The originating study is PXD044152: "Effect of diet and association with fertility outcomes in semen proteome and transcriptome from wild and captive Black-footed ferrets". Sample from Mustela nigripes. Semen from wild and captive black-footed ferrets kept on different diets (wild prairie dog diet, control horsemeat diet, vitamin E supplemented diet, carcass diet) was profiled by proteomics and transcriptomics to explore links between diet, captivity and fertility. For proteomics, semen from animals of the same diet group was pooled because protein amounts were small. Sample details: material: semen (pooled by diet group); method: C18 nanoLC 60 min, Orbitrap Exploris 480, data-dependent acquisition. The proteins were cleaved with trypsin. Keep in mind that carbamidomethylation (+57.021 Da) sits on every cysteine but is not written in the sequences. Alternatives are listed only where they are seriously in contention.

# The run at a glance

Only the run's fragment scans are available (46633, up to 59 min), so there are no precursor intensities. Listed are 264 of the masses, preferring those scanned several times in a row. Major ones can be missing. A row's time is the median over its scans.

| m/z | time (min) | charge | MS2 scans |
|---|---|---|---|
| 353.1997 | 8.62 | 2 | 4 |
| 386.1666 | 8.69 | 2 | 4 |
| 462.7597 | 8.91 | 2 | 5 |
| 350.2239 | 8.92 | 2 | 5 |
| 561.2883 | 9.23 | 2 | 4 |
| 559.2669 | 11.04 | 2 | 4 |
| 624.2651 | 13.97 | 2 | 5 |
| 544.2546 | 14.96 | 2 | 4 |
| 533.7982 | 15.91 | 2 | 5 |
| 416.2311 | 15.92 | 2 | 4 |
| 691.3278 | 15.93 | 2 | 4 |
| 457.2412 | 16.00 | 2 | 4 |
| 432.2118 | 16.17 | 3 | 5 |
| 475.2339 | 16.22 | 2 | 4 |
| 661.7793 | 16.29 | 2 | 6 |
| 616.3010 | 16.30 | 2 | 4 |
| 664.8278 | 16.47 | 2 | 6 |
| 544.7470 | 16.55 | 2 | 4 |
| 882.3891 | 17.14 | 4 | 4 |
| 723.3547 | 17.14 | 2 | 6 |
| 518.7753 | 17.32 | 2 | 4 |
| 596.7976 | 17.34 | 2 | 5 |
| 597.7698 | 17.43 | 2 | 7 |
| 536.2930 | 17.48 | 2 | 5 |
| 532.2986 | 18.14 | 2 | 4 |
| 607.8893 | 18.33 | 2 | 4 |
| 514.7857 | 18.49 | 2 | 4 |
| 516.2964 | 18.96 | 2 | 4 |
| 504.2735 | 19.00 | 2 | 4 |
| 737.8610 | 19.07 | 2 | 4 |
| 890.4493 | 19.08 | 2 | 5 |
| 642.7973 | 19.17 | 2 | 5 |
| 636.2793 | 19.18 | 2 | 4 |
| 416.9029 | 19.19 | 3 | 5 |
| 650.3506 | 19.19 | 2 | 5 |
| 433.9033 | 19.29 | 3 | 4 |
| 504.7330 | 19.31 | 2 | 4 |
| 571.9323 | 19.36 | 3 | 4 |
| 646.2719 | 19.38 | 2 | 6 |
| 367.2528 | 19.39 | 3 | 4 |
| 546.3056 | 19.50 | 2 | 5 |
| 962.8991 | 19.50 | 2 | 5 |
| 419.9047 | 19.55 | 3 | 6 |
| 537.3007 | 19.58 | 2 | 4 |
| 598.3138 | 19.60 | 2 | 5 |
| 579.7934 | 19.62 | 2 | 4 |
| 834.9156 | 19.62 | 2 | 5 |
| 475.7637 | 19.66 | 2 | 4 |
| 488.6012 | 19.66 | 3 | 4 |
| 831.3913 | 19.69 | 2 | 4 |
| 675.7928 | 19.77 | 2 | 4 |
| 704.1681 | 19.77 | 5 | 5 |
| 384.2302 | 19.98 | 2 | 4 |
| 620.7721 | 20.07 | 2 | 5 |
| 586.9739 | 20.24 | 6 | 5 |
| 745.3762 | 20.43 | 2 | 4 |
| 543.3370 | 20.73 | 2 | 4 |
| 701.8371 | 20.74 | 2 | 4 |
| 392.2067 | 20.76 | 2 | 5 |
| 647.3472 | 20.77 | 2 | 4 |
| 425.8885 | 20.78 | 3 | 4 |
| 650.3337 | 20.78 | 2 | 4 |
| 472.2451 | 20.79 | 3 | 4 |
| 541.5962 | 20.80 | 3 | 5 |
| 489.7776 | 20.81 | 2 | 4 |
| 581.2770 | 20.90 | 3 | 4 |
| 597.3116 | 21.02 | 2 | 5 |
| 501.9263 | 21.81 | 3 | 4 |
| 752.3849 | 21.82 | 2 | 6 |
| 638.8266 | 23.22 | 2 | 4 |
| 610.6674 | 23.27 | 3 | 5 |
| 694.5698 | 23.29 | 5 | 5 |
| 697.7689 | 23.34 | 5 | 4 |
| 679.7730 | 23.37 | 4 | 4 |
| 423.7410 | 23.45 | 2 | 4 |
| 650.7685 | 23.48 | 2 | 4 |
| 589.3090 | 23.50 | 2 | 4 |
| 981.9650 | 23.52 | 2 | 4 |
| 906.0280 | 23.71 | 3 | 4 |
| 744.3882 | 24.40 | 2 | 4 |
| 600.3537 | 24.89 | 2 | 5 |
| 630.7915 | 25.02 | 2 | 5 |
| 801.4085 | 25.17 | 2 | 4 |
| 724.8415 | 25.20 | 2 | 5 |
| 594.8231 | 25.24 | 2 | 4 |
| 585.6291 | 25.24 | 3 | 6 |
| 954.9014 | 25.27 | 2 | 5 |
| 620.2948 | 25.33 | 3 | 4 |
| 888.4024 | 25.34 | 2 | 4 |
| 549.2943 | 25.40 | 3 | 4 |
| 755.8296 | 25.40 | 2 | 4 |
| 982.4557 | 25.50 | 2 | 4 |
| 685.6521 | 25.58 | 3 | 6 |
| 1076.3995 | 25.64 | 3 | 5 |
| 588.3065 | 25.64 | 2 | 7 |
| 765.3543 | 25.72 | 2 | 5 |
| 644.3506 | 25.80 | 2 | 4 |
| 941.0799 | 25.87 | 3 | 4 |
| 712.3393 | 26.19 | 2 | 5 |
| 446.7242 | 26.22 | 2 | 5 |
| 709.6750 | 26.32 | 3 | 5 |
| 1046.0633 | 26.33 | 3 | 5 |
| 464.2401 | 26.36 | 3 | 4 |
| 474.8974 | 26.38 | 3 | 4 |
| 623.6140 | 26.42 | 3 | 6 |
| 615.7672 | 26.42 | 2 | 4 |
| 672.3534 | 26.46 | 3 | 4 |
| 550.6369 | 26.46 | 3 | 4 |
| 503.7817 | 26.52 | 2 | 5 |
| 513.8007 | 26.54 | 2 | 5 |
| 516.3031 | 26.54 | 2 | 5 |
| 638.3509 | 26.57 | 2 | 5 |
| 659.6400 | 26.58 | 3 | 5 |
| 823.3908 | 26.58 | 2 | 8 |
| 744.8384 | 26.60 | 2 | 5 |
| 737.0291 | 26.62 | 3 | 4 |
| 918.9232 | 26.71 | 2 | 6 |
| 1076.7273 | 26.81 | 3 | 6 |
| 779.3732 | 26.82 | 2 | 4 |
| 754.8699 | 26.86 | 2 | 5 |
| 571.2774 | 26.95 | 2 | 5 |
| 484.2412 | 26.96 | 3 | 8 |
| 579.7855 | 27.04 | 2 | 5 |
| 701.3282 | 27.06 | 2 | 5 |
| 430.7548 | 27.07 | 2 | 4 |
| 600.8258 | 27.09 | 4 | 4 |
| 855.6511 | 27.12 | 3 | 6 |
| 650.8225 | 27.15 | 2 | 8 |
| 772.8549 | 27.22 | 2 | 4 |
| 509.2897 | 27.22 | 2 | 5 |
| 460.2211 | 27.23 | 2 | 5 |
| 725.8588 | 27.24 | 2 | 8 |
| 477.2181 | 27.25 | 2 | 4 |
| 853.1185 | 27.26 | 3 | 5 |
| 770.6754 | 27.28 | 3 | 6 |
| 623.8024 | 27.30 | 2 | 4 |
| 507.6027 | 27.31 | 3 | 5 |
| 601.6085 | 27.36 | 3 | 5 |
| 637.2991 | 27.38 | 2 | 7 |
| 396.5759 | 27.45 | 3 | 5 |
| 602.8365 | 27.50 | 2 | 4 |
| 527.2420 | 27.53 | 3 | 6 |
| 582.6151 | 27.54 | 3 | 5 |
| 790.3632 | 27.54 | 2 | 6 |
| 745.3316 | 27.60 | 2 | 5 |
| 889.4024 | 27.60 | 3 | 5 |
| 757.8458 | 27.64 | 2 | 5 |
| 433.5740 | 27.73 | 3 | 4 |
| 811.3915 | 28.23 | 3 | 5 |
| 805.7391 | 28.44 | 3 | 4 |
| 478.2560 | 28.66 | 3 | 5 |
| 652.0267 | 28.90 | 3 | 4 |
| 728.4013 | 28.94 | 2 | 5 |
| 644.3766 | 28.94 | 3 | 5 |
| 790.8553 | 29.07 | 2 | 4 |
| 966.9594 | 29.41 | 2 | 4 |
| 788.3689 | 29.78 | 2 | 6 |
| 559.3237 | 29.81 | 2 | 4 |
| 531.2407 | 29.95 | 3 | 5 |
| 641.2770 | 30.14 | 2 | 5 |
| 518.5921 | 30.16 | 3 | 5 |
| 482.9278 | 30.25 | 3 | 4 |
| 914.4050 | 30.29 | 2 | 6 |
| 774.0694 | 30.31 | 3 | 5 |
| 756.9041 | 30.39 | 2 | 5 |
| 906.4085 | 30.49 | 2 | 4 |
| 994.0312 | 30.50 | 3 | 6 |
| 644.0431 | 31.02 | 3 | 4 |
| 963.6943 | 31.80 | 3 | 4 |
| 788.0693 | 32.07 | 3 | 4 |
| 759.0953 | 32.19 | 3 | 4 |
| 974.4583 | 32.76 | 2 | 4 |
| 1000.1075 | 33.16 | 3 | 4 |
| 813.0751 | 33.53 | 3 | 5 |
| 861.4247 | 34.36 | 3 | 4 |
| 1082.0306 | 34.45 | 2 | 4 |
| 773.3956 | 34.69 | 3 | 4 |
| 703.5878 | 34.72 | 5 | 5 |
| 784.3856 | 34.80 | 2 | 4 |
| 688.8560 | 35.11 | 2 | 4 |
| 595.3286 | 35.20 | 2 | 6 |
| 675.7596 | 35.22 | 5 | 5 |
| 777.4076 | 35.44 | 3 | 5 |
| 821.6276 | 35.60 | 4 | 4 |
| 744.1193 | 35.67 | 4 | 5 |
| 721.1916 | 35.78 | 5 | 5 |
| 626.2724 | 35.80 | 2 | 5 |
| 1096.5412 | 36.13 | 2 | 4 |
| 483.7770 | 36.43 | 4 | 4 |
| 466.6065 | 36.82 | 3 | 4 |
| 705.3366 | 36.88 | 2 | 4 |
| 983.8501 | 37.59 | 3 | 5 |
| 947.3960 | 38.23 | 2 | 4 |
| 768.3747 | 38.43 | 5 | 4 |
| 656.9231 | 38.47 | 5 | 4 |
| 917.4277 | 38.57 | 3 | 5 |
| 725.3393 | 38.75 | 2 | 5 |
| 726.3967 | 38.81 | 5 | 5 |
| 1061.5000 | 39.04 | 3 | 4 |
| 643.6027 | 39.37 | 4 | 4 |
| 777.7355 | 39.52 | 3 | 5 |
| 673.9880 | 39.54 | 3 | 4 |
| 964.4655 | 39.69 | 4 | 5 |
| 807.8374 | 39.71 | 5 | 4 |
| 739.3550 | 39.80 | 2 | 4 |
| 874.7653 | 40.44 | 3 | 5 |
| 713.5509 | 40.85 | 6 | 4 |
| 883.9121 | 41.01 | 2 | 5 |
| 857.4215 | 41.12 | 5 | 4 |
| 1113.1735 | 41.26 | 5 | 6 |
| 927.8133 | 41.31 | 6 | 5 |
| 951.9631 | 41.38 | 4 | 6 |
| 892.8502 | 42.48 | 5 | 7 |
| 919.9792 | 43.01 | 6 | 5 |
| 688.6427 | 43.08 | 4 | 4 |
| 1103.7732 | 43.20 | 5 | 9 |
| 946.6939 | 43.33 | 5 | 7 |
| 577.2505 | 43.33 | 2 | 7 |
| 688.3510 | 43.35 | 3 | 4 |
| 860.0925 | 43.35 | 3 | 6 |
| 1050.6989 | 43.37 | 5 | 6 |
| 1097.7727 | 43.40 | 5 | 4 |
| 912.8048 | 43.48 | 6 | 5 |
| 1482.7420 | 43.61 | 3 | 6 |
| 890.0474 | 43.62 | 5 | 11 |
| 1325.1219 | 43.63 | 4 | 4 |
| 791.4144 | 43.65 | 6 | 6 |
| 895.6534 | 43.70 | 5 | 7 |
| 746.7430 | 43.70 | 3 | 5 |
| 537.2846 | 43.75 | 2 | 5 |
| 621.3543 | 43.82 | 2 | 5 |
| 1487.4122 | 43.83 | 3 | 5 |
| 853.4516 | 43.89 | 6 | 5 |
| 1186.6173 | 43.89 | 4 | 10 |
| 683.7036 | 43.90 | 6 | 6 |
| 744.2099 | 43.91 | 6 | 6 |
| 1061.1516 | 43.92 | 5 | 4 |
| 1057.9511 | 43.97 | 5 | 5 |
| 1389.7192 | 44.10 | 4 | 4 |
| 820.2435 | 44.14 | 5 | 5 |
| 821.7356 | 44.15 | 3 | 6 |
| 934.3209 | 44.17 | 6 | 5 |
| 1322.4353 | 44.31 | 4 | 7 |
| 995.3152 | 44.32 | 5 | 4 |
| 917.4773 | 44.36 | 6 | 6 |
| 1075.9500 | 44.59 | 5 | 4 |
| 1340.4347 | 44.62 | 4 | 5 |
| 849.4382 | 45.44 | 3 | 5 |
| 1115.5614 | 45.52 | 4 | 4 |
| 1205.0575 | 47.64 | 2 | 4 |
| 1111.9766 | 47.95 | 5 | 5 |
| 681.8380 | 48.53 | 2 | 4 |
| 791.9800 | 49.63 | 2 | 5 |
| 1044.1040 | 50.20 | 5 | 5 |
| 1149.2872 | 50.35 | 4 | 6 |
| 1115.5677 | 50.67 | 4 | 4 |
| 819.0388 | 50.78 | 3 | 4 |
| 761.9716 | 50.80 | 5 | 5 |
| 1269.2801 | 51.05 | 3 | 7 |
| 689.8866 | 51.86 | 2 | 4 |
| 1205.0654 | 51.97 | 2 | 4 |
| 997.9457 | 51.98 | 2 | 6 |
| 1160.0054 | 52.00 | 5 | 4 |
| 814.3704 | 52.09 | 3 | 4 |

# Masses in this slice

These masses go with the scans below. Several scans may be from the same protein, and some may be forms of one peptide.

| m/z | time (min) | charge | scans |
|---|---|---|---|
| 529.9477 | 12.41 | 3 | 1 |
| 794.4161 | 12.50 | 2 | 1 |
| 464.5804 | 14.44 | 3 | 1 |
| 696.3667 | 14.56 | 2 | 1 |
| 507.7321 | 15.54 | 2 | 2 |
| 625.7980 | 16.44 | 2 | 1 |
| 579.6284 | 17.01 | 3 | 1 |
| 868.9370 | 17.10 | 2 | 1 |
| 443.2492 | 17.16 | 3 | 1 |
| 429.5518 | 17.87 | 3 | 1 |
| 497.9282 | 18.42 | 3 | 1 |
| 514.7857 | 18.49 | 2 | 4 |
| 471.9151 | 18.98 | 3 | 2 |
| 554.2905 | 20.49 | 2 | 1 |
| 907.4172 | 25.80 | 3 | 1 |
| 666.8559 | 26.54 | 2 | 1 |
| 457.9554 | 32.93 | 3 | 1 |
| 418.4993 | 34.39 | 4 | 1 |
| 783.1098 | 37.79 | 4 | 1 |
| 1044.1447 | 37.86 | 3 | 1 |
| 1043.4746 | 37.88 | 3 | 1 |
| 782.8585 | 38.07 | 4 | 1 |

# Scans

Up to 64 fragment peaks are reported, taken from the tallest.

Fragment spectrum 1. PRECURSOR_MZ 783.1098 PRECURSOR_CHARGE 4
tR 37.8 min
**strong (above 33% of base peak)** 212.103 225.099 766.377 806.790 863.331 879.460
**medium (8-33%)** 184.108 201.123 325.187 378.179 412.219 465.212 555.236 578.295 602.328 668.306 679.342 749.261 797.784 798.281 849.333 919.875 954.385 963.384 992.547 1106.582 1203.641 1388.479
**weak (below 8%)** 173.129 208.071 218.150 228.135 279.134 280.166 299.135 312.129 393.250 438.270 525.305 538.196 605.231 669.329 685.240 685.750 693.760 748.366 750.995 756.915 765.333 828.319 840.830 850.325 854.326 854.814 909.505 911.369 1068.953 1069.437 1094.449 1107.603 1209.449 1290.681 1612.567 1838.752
Candidates, best first:
1) SHSENICHEDCQDLLSPNLLSTISCAK isolated at M+1: very strong
Source protein: Lysozyme-like protein 6 isoform X1 (LYZL6, A0A8U0N8X7, Mustela putorius)
Peak assignments:
| m/z | ion |
|---|---|
| 184.11 | internal-PN-28 |
| 201.12 | y_2-17 |
| 212.10 | internal-PN |
| 218.15 | y_2 |
| 225.10 | b_2 |
| 228.14 | internal-NI |
| 299.14 | internal-SPN |
| 312.13 | b_3 |
| 325.19 | internal-PNL |
| 378.18 | y_3 |
| 412.22 | internal-LSPN |
| 438.27 | internal-PNLL |
| 465.21 | y_4 |
| 525.31 | internal-PNLLS |
| 538.20 | b_13^3 |
| 578.30 | y_5 |
| 602.33 | y_11^2 |
| 605.23 | b_10^2 |
| 668.31 | b_6 |
| 679.34 | y_6 |
| 685.24 | b_11^2 |
| 748.37 | y_7-18 |
| 766.38 | y_7 |
| 797.78 | b_13-18^2 |
| 798.28 | b_13-17^2 |
| 806.79 | b_13^2 |
| 828.32 | b_7 |
| 854.33 | b_14-18^2 |
| 854.81 | b_14-17^2 |
| 863.33 | b_14^2 |
| 879.46 | y_8 |
| 911.37 | b_15-17^2 |
| 919.88 | b_15^2 |
| 954.39 | b_16-18^2 |
| 963.38 | b_16^2 |
| 992.55 | y_9 |
| 1068.95 | b_18^2 |
| 1094.45 | b_9 |
| 1106.58 | y_10 |
| 1203.64 | y_11 |
| 1209.45 | b_10 |
| 1290.68 | y_12 |
| 1612.57 | b_13 |
| 1838.75 | b_15 |

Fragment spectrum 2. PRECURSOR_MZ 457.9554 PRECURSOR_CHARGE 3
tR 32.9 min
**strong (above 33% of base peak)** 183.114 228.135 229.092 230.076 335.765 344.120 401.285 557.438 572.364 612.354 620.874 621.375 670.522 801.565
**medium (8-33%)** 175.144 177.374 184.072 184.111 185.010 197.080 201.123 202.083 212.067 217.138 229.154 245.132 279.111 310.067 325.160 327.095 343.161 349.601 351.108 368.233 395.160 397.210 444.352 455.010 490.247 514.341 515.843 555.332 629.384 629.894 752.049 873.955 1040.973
Candidates, best first: unknown

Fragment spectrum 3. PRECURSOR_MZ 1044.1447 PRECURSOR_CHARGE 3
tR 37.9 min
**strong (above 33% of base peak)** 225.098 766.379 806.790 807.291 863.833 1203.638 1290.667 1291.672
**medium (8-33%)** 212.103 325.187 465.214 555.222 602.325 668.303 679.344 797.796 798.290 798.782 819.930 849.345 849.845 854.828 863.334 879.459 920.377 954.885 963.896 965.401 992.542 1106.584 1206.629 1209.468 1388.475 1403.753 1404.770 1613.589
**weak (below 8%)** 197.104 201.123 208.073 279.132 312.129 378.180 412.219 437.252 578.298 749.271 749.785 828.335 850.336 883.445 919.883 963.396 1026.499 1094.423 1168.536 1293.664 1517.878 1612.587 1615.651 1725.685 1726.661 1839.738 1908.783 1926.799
Candidates, best first:
1) SHSENICHEDCQDLLSPNLLSTISCAK isolated at M+2: very strong
Source protein: Lysozyme-like protein 6 isoform X1 (LYZL6, A0A8U0N8X7, Mustela putorius)
Peak assignments:
| m/z | ion |
|---|---|
| 197.10 | a_2 |
| 201.12 | y_2-17 |
| 212.10 | internal-PN |
| 225.10 | b_2 |
| 312.13 | b_3 |
| 325.19 | internal-PNL |
| 378.18 | y_3 |
| 412.22 | internal-LSPN |
| 465.21 | y_4 |
| 555.22 | b_5 |
| 578.30 | y_5 |
| 602.33 | y_11^2 |
| 668.30 | b_6 |
| 679.34 | y_6 |
| 749.27 | b_12^2 |
| 766.38 | y_7 |
| 797.80 | b_13-18^2 |
| 798.29 | b_13-17^2 |
| 806.79 | b_13^2 |
| 807.29 | b_13^2 isotope |
| 828.34 | b_7 |
| 854.83 | b_14-17^2 |
| 863.33 | b_14^2 |
| 863.83 | b_14^2 isotope |
| 879.46 | y_8 |
| 919.88 | b_15^2 |
| 920.38 | b_15^2 isotope |
| 954.89 | b_16-17^2 |
| 963.40 | b_16^2 |
| 963.90 | b_16^2 isotope |
| 965.40 | b_8 |
| 992.54 | y_9 |
| 1094.42 | b_9 |
| 1106.58 | y_10 |
| 1203.64 | y_11 |
| 1209.47 | b_10 |
| 1290.67 | y_12 |
| 1291.67 | y_12 isotope |
| 1403.75 | y_13 |
| 1612.59 | b_13 |
| 1613.59 | b_13 isotope |
| 1725.69 | b_14 |
| 1908.78 | b_16-17 |

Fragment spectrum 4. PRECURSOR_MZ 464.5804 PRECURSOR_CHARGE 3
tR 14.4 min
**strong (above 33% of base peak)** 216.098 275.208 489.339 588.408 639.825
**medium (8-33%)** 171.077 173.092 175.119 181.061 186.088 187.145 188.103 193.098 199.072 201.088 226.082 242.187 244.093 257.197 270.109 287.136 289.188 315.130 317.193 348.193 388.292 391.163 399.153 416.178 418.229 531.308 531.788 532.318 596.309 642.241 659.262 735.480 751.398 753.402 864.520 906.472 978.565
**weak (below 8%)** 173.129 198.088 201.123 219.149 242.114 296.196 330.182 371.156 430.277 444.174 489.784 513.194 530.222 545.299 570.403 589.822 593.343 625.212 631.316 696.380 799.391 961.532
Candidates, best first:
1) ISERPSEYLAAR: very strong
Source protein: Cylicin-2 (CYLC2, A0A8U0V3T0, Mustela putorius)
Peak assignments:
| m/z | ion |
|---|---|
| 173.13 | a_2 |
| 175.12 | y_1 |
| 201.12 | b_2 |
| 317.19 | y_3 |
| 348.19 | internal-YLA |
| 430.28 | y_4 |
| 531.79 | y_9^2 |
| 593.34 | y_5 |
| 596.31 | y_10^2 |
| 631.32 | y_11-17^2 |
| 639.83 | y_11^2 |
| 799.39 | b_7 |
| 906.47 | y_8 |

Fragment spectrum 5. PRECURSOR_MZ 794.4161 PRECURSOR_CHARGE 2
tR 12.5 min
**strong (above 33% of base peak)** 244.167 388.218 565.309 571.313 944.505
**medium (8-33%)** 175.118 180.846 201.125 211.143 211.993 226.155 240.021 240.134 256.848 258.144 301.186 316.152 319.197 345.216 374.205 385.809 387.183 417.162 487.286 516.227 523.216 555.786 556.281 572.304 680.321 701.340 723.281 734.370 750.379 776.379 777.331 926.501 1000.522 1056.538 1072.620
Candidates, best first:
1) VTDAEKPIYPETPK: very strong
Source protein: Cylicin-2 (CYLC2, A0A8U0V3T0, Mustela putorius)
Peak assignments:
| m/z | ion |
|---|---|
| 201.13 | b_2 |
| 226.16 | y_2-18 |
| 240.13 | internal-EK-18 |
| 244.17 | y_2 |
| 258.14 | internal-EK |
| 316.15 | b_3 |
| 345.22 | y_3 |
| 387.18 | b_4 |
| 417.16 | internal-TDAE |
| 516.23 | b_5 |
| 571.31 | y_5 |
| 734.37 | y_6 |
| 926.50 | y_8-18 |
| 944.51 | y_8 |
| 1000.52 | b_9-17 |
| 1072.62 | y_9 |

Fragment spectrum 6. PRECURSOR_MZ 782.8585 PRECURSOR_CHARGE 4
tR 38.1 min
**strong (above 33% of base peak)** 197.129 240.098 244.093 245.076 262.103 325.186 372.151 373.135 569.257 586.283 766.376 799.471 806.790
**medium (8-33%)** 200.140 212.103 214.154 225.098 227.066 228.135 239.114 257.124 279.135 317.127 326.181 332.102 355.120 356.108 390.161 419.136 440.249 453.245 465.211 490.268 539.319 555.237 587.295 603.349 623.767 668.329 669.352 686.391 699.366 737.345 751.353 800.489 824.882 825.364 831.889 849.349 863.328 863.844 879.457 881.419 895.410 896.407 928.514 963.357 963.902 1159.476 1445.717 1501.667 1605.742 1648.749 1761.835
Candidates, best first:
1) SHSENICHEDCQDLLSPNLLSTISCAK: weak
Source protein: Lysozyme-like protein 6 isoform X1 (LYZL6, A0A8U0N8X7, Mustela putorius), if the peptide is right
Peak assignments:
| m/z | ion |
|---|---|
| 200.14 | y_2-18 |
| 225.10 | b_2 |
| 465.21 | y_4 |
| 766.38 | y_7 |
| 806.79 | b_13^2 |
| 863.33 | b_14^2 |
| 879.46 | y_8 |
Probable co-eluting peptide: GVCGNSCVEPVKDVFLPVQQD (3+), giving y_2 262.10, b_3 317.13, y_3 390.16, y_5 586.28, y_6 699.37, b_9 963.36, b_14 1501.67, b_15 1648.75, b_16 1761.84

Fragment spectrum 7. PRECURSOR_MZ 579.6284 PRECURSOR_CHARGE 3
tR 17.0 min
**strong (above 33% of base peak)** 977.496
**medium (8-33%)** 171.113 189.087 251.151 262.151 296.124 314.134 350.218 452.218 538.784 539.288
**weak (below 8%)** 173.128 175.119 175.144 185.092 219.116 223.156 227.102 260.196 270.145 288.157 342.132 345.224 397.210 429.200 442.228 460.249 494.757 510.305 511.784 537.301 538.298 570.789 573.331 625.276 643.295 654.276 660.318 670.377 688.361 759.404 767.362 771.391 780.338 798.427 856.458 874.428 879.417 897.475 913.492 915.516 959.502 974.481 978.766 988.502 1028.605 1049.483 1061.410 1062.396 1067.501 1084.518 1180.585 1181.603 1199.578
Candidates, best first:
1) STVLHPEDSTLKPSEP: strong
Source protein: Ammonium transporter Rh type C (RHCG, A0A8U0N210, Mustela putorius)
Peak assignments:
| m/z | ion |
|---|---|
| 189.09 | b_2 |
| 227.10 | y_2-18 |
| 270.15 | b_3-18 |
| 288.16 | b_3 |
| 314.13 | y_3-18 |
| 342.13 | internal-PED |
| 350.22 | internal-VLH |
| 429.20 | y_4 |
| 442.23 | internal-KPSE |
| 510.31 | a_5 |
| 538.30 | b_5 |
| 539.29 | y_5-18 |
| 643.30 | internal-PEDSTL |
| 670.38 | y_6 |
| 879.42 | b_8 |
| 1049.48 | b_10-18 |
| 1067.50 | b_10 |
| 1084.52 | y_10-18 |
| 1180.59 | b_11 |
| 1199.58 | y_11 |

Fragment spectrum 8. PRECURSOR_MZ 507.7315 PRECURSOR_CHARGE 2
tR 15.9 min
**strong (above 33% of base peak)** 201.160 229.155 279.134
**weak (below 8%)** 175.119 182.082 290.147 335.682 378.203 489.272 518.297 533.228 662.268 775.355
Candidates, best first: no confident match

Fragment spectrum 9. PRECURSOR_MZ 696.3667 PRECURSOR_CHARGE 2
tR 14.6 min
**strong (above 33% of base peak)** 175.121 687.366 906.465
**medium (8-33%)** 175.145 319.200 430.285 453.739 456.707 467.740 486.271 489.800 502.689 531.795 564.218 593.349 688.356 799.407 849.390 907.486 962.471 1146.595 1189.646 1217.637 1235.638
Same neutral mass as scan 4, in a different charge state and at about the same time. Recurring here: scan 4's b_7, y_1, y_4, y_5, y_8 and y_9^2.
Candidates, best first:
1) ISERPSEYLAAR: very strong
Source protein: Cylicin-2 (CYLC2, A0A8U0V3T0, Mustela putorius)
Peak assignments:
| m/z | ion |
|---|---|
| 175.12 | y_1 |
| 430.29 | y_4 |
| 453.74 | y_8^2 |
| 486.27 | b_4 |
| 531.80 | y_9^2 |
| 593.35 | y_5 |
| 687.37 | precursor-18^2 |
| 799.41 | b_7 |
| 906.47 | y_8 |
| 962.47 | b_8 |
| 1146.60 | b_10 |
| 1217.64 | b_11 |

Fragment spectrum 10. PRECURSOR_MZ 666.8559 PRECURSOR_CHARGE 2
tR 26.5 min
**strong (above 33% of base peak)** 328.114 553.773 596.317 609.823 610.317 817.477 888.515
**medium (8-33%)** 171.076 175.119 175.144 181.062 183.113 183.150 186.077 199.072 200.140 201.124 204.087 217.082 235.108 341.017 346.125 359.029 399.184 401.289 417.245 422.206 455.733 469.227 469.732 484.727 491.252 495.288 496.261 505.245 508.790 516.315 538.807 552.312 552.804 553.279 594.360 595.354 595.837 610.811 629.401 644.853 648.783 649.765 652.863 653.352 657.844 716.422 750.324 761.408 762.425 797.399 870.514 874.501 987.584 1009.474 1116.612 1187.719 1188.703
Candidates, best first:
1) ESEVATSLVLER: very strong
Source protein: Single-stranded DNA-binding protein, mitochondrial (SSBP1, G9L570, Mustela putorius)
Peak assignments:
| m/z | ion |
|---|---|
| 175.12 | y_1 |
| 199.07 | b_2-18 |
| 217.08 | b_2 |
| 328.11 | b_3-18 |
| 346.13 | b_3 |
| 417.25 | y_3 |
| 516.32 | y_4 |
| 629.40 | y_5 |
| 657.84 | precursor-18^2 |
| 817.48 | y_7 |
| 888.52 | y_8 |
| 987.58 | y_9 |

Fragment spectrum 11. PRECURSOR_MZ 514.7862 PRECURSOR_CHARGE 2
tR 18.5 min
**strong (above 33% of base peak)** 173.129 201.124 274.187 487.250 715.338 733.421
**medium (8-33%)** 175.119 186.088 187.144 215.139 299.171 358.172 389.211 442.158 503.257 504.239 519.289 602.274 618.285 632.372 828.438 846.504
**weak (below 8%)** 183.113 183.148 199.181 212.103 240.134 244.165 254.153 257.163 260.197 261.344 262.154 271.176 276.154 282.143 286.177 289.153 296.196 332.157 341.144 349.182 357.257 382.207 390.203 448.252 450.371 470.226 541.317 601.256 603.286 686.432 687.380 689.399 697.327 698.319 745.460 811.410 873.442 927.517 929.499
Candidates, best first:
1) VTLLDPNEK: very strong
Source protein: NADH-cytochrome b5 reductase (CYB5R1, M3YIH2, Mustela putorius)
Peak assignments:
| m/z | ion |
|---|---|
| 173.13 | a_2 |
| 183.11 | b_2-18 |
| 201.12 | b_2 |
| 276.15 | y_2 |
| 296.20 | b_3-18 |
| 341.14 | internal-PNE |
| 349.18 | y_6-18^2 |
| 390.20 | y_3 |
| 470.23 | y_4-17 |
| 487.25 | y_4 |
| 602.27 | y_5 |
| 811.41 | y_7-17 |
| 828.44 | y_7 |
| 929.50 | y_8 |

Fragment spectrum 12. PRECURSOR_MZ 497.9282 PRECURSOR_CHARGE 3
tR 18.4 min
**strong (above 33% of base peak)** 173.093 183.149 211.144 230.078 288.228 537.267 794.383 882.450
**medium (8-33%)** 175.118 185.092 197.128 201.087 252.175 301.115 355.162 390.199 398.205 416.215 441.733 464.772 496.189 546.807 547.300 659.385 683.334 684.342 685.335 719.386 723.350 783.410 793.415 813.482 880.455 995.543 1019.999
Candidates, best first:
1) DNAVPIYDSEKIK: very strong
Source protein: Cylicin-2 (CYLC2, A0A8U0V3T0, Mustela putorius)
Peak assignments:
| m/z | ion |
|---|---|
| 230.08 | b_2 |
| 301.12 | b_3 |
| 441.73 | y_7^2 |
| 546.81 | y_9^2 |
| 719.39 | y_6 |
| 882.45 | y_7 |
| 995.54 | y_8 |

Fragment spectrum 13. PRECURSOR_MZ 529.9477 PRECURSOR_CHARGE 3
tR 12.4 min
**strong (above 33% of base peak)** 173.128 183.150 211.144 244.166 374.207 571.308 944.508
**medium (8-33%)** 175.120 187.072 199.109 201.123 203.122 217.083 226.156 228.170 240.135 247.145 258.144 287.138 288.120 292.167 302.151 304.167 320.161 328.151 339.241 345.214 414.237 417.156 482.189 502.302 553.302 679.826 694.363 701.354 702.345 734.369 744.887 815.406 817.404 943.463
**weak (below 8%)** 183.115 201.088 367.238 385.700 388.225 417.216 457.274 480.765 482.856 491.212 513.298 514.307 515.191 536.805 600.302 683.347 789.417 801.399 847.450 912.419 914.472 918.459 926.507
The same neutral mass as scan 5, at another charge and at about the same time. The peaks in common include scan 5's b_2, y_2, y_3, y_5, y_6 and y_8.
Candidates, best first:
1) VTDAEKPIYPETPK: very strong
Source protein: Cylicin-2 (CYLC2, A0A8U0V3T0, Mustela putorius)
Peak assignments:
| m/z | ion |
|---|---|
| 173.13 | a_2 |
| 183.12 | b_2-18 |
| 201.12 | b_2 |
| 226.16 | y_2-18 |
| 244.17 | y_2 |
| 288.12 | internal-TDA |
| 328.15 | internal-PET |
| 339.24 | internal-KPI |
| 345.21 | y_3 |
| 374.21 | internal-PIY |
| 491.21 | internal-YPET |
| 502.30 | internal-KPIY |
| 536.81 | y_9^2 |
| 553.30 | y_5-18 |
| 571.31 | y_5 |
| 600.30 | internal-PIYPE |
| 694.36 | y_12^2 |
| 701.35 | internal-PIYPET |
| 734.37 | y_6 |
| 744.89 | y_13^2 |
| 847.45 | y_7 |
| 926.51 | y_8-18 |
| 944.51 | y_8 |

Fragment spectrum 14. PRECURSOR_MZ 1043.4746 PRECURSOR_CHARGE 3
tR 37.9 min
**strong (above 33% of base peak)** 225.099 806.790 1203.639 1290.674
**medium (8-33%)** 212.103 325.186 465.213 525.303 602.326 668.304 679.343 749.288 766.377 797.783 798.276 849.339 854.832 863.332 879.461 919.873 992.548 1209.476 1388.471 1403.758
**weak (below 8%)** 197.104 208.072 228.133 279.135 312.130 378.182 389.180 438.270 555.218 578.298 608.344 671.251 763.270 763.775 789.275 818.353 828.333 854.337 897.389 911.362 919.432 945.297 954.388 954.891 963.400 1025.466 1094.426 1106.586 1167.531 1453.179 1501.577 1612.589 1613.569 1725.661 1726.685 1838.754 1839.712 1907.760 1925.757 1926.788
Candidates, best first:
1) SHSENICHEDCQDLLSPNLLSTISCAK: very strong
Source protein: Lysozyme-like protein 6 isoform X1 (LYZL6, A0A8U0N8X7, Mustela putorius)
Peak assignments:
| m/z | ion |
|---|---|
| 197.10 | a_2 |
| 212.10 | internal-PN |
| 225.10 | b_2 |
| 228.13 | internal-NI |
| 312.13 | b_3 |
| 325.19 | internal-PNL |
| 378.18 | y_3 |
| 438.27 | internal-PNLL |
| 465.21 | y_4 |
| 525.30 | internal-PNLLS |
| 555.22 | b_5 |
| 578.30 | y_5 |
| 602.33 | y_11^2 |
| 668.30 | b_6 |
| 679.34 | y_6 |
| 749.29 | b_12^2 |
| 766.38 | y_7 |
| 797.78 | b_13-18^2 |
| 798.28 | b_13-17^2 |
| 806.79 | b_13^2 |
| 828.33 | b_7 |
| 854.34 | b_14-18^2 |
| 854.83 | b_14-17^2 |
| 863.33 | b_14^2 |
| 879.46 | y_8 |
| 911.36 | b_15-17^2 |
| 919.87 | b_15^2 |
| 954.39 | b_16-18^2 |
| 954.89 | b_16-17^2 |
| 963.40 | b_16^2 |
| 992.55 | y_9 |
| 1094.43 | b_9 |
| 1106.59 | y_10 |
| 1203.64 | y_11 |
| 1209.48 | b_10 |
| 1290.67 | y_12 |
| 1403.76 | y_13 |
| 1612.59 | b_13 |
| 1725.66 | b_14 |
| 1838.75 | b_15 |
| 1907.76 | b_16-18 |
| 1925.76 | b_16 |

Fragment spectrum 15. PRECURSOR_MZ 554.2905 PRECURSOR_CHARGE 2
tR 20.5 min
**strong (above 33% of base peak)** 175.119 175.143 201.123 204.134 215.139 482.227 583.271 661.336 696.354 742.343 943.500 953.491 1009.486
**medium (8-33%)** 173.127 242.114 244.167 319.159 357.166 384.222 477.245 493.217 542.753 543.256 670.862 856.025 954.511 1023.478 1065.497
Candidates, best first:
1) GPSGLLTYN[Deamidated]GK: very strong
Source protein: NADH-cytochrome b5 reductase (CYB5R1, M3YIH2, Mustela putorius)
Peak assignments:
| m/z | ion |
|---|---|
| 204.13 | y_2 |
| 242.11 | b_3 |
| 319.16 | y_3 |
| 477.25 | y_9^2 |
| 482.23 | y_4 |
| 583.27 | y_5 |
| 696.35 | y_6 |
| 953.49 | y_9 |

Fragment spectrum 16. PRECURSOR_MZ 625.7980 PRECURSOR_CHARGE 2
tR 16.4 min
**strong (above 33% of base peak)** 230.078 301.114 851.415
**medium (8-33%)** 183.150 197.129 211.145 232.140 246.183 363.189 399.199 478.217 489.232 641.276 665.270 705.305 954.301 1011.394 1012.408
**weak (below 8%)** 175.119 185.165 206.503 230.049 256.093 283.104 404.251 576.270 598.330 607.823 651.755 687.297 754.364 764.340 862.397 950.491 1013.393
Compared with scan 12, this peptide measures about 241.18 Da lighter. The peaks in common include that scan's b_2 and b_3. Moved by the same mass: that scan's y_6 to 478.22 (y_4 here), y_7 to 641.28 (y_5 here), y_8 to 754.36 (y_6 here).
Candidates, best first:
1) DNAVPIYDSEK: very strong
Source protein: Cylicin-2 (CYLC2, A0A8U0V3T0, Mustela putorius)
Peak assignments:
| m/z | ion |
|---|---|
| 183.15 | internal-PI-28 |
| 197.13 | internal-VP |
| 211.15 | internal-PI |
| 230.08 | b_2 |
| 283.10 | b_3-18 |
| 301.11 | b_3 |
| 363.19 | y_3 |
| 478.22 | y_4 |
| 489.23 | internal-PIYD |
| 576.27 | internal-PIYDS |
| 641.28 | y_5 |
| 754.36 | y_6 |
| 851.42 | y_7 |
| 950.49 | y_8 |

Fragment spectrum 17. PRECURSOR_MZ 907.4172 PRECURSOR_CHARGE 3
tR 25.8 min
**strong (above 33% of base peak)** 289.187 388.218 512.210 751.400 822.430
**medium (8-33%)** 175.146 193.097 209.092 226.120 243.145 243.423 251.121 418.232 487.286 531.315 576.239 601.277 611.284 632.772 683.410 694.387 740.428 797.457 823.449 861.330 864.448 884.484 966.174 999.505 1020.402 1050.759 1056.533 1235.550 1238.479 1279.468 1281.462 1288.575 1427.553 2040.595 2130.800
Candidates, best first: unknown

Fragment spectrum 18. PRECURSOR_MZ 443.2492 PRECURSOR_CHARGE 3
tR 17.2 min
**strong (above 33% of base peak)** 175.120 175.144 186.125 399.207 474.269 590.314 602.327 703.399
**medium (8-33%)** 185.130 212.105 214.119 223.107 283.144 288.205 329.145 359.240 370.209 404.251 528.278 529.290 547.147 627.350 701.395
Candidates, best first:
1) KAAEQVVQDALR: very strong
Source protein: Huntingtin-interacting protein 1 (HIP1, A0A8U0N0I3, Mustela putorius)
Peak assignments:
| m/z | ion |
|---|---|
| 175.12 | y_1 |
| 288.21 | y_2 |
| 329.15 | internal-AEQ |
| 359.24 | y_3 |
| 474.27 | y_4 |
| 528.28 | b_5 |
| 529.29 | y_9^2 |
| 602.33 | y_5 |
| 627.35 | b_6 |
| 701.40 | y_6 |

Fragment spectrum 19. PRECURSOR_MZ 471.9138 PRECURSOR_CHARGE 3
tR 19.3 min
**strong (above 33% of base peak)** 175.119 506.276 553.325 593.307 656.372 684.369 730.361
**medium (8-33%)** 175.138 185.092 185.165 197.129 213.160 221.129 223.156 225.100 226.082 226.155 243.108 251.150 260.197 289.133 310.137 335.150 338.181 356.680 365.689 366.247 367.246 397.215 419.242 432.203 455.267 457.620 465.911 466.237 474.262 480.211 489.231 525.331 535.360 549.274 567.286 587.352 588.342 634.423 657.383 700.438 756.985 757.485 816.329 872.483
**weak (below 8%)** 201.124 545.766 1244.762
Candidates, best first:
1) RPLWMHSSLMR: very strong
Source protein: Cylicin-2 (CYLC2, A0A8U0V3T0, Mustela putorius)
Peak assignments:
| m/z | ion |
|---|---|
| 175.12 | y_1 |
| 201.12 | internal-SL |
| 225.10 | internal-HS |
| 289.13 | y_2-17 |
| 356.68 | y_6-18^2 |
| 365.69 | y_6^2 |
| 367.25 | b_3 |
| 419.24 | y_3 |
| 465.91 | precursor-18^3 |
| 466.24 | precursor-17^3 |
| 506.28 | y_4 |
| 525.33 | a_4 |
| 553.33 | b_4 |
| 593.31 | y_5 |
| 656.37 | a_5 |
| 684.37 | b_5 |
| 730.36 | y_6 |

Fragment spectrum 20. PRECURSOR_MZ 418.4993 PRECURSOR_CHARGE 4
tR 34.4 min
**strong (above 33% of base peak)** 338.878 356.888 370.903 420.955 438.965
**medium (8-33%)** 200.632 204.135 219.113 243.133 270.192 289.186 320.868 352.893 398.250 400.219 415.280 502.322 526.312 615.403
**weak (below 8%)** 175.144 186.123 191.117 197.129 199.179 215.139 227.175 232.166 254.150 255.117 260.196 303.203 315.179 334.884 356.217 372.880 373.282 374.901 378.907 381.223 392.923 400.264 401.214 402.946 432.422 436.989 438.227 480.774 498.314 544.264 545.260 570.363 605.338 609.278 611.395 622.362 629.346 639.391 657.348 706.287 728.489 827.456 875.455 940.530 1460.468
Candidates, best first:
1) FALPTAHHILGLPVGK: strong
Source protein: NADH-cytochrome b5 reductase (CYB5R1, M3YIH2, Mustela putorius)
Peak assignments:
| m/z | ion |
|---|---|
| 186.12 | y_2-18 |
| 191.12 | a_2 |
| 200.63 | y_4^2 |
| 204.14 | y_2 |
| 219.11 | b_2 |
| 303.20 | y_3 |
| 438.23 | b_8^2 |
| 570.36 | y_6 |
| 875.46 | b_8 |
Probable co-eluting peptide: RLQQLIEILK (3+), giving y_2 260.20, b_2 270.19, y_3 373.28, b_3 398.25, y_4 502.32, b_4 526.31, b_5 639.39, y_6 728.49

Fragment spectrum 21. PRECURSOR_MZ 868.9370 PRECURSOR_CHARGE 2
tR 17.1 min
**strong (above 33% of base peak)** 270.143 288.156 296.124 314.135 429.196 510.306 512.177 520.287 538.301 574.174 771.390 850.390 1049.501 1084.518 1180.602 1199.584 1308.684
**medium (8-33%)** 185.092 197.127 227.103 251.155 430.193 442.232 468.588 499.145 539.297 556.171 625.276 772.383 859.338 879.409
The same neutral mass as scan 7, in a different charge state and at about the same time. Shared peaks include scan 7's b_3, b_5, b_11, y_4 and y_11.
Candidates, best first:
1) STVLHPEDSTLKPSEP: strong
Source protein: Ammonium transporter Rh type C (RHCG, A0A8U0N210, Mustela putorius)
Peak assignments:
| m/z | ion |
|---|---|
| 185.09 | internal-PS |
| 227.10 | y_2-18 |
| 270.14 | b_3-18 |
| 288.16 | b_3 |
| 314.14 | y_3-18 |
| 429.20 | y_4 |
| 442.23 | internal-KPSE |
| 510.31 | a_5 |
| 520.29 | b_5-18 |
| 538.30 | b_5 |
| 1049.50 | b_10-18 |
| 1084.52 | y_10-18 |
| 1180.60 | b_11 |
| 1199.58 | y_11 |
| 1308.68 | b_12 |

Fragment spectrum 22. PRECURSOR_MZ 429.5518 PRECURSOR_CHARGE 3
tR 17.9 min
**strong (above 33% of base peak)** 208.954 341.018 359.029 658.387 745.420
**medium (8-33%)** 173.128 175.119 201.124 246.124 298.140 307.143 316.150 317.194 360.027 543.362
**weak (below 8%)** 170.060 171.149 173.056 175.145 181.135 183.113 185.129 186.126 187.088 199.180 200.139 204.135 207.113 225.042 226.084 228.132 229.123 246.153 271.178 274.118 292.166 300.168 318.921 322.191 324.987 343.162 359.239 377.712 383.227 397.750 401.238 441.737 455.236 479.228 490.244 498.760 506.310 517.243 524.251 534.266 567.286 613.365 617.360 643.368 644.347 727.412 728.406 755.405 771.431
Candidates, best first:
1) SWNQQHFALR: strong
Source protein: Cylicin-2 (CYLC2, A0A8U0V3T0, Mustela putorius)
Peak assignments:
| m/z | ion |
|---|---|
| 175.12 | y_1 |
| 246.12 | a_2 |
| 271.18 | y_2-17 |
| 274.12 | b_2 |
| 322.19 | y_5^2 |
| 359.24 | y_3 |
| 441.74 | y_7-17^2 |
| 498.76 | y_8-17^2 |
| 506.31 | y_4 |
| 643.37 | y_5 |
| 771.43 | y_6 |
Probable co-eluting peptide: LSDLIAAR (2+), giving b_2 201.12, b_3 316.15, y_3 317.19, y_5 543.36, y_6 658.39, y_7 745.42

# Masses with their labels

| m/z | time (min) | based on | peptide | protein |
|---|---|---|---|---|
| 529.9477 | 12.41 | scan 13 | VTDAEKPIYPETPK | CYLC2 |
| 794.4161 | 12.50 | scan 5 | VTDAEKPIYPETPK | CYLC2 |
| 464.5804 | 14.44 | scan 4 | ISERPSEYLAAR | CYLC2 |
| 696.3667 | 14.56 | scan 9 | ISERPSEYLAAR | CYLC2 |
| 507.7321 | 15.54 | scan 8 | no label | - |
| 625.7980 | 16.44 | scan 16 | DNAVPIYDSEK | CYLC2 |
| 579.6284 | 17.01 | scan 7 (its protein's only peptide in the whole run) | STVLHPEDSTLKPSEP | RHCG (rests on one peptide) |
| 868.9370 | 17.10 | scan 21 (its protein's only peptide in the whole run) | STVLHPEDSTLKPSEP | RHCG (rests on one peptide) |
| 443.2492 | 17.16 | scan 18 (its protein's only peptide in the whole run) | KAAEQVVQDALR | HIP1 (rests on one peptide) |
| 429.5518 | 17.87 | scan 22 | SWNQQHFALR | CYLC2 |
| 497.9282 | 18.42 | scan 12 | DNAVPIYDSEKIK | CYLC2 |
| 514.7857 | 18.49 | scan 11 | VTLLDPNEK | CYB5R1 |
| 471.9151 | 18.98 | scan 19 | RPLWMHSSLMR | CYLC2 |
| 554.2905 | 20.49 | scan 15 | GPSGLLTYN[Deamidated]GK | CYB5R1 |
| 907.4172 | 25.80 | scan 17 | no label | - |
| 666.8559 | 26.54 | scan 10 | ESEVATSLVLER | SSBP1 |
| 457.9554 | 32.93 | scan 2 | no label | - |
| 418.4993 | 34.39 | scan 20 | FALPTAHHILGLPVGK | CYB5R1 |
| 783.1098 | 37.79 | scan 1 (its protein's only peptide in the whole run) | SHSENICHEDCQDLLSPNLLSTISCAK isolated at M+1 | LYZL6 (rests on one peptide) |
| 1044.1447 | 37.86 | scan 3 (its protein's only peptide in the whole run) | SHSENICHEDCQDLLSPNLLSTISCAK isolated at M+2 | LYZL6 (rests on one peptide) |
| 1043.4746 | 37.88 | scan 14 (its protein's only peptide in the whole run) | SHSENICHEDCQDLLSPNLLSTISCAK | LYZL6 (rests on one peptide) |
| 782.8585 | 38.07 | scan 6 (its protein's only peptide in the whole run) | SHSENICHEDCQDLLSPNLLSTISCAK (uncertain) | LYZL6, if the peptide is right (rests on one peptide) |

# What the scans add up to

- Scans 4, 5, 9, 12, 13, 16, 19 and 22: 6 peptides of Cylicin-2 (CYLC2, A0A8U0V3T0, Mustela putorius). These scans cover residues 27-36, 56-68, 73-95 and 112-125 of its 686 residues.
- Scans 11, 15 and 20: 3 peptides of NADH-cytochrome b5 reductase (CYB5R1, M3YIH2, Mustela putorius). These scans cover residues 41-49, 69-84 and 151-161 of its 308 residues.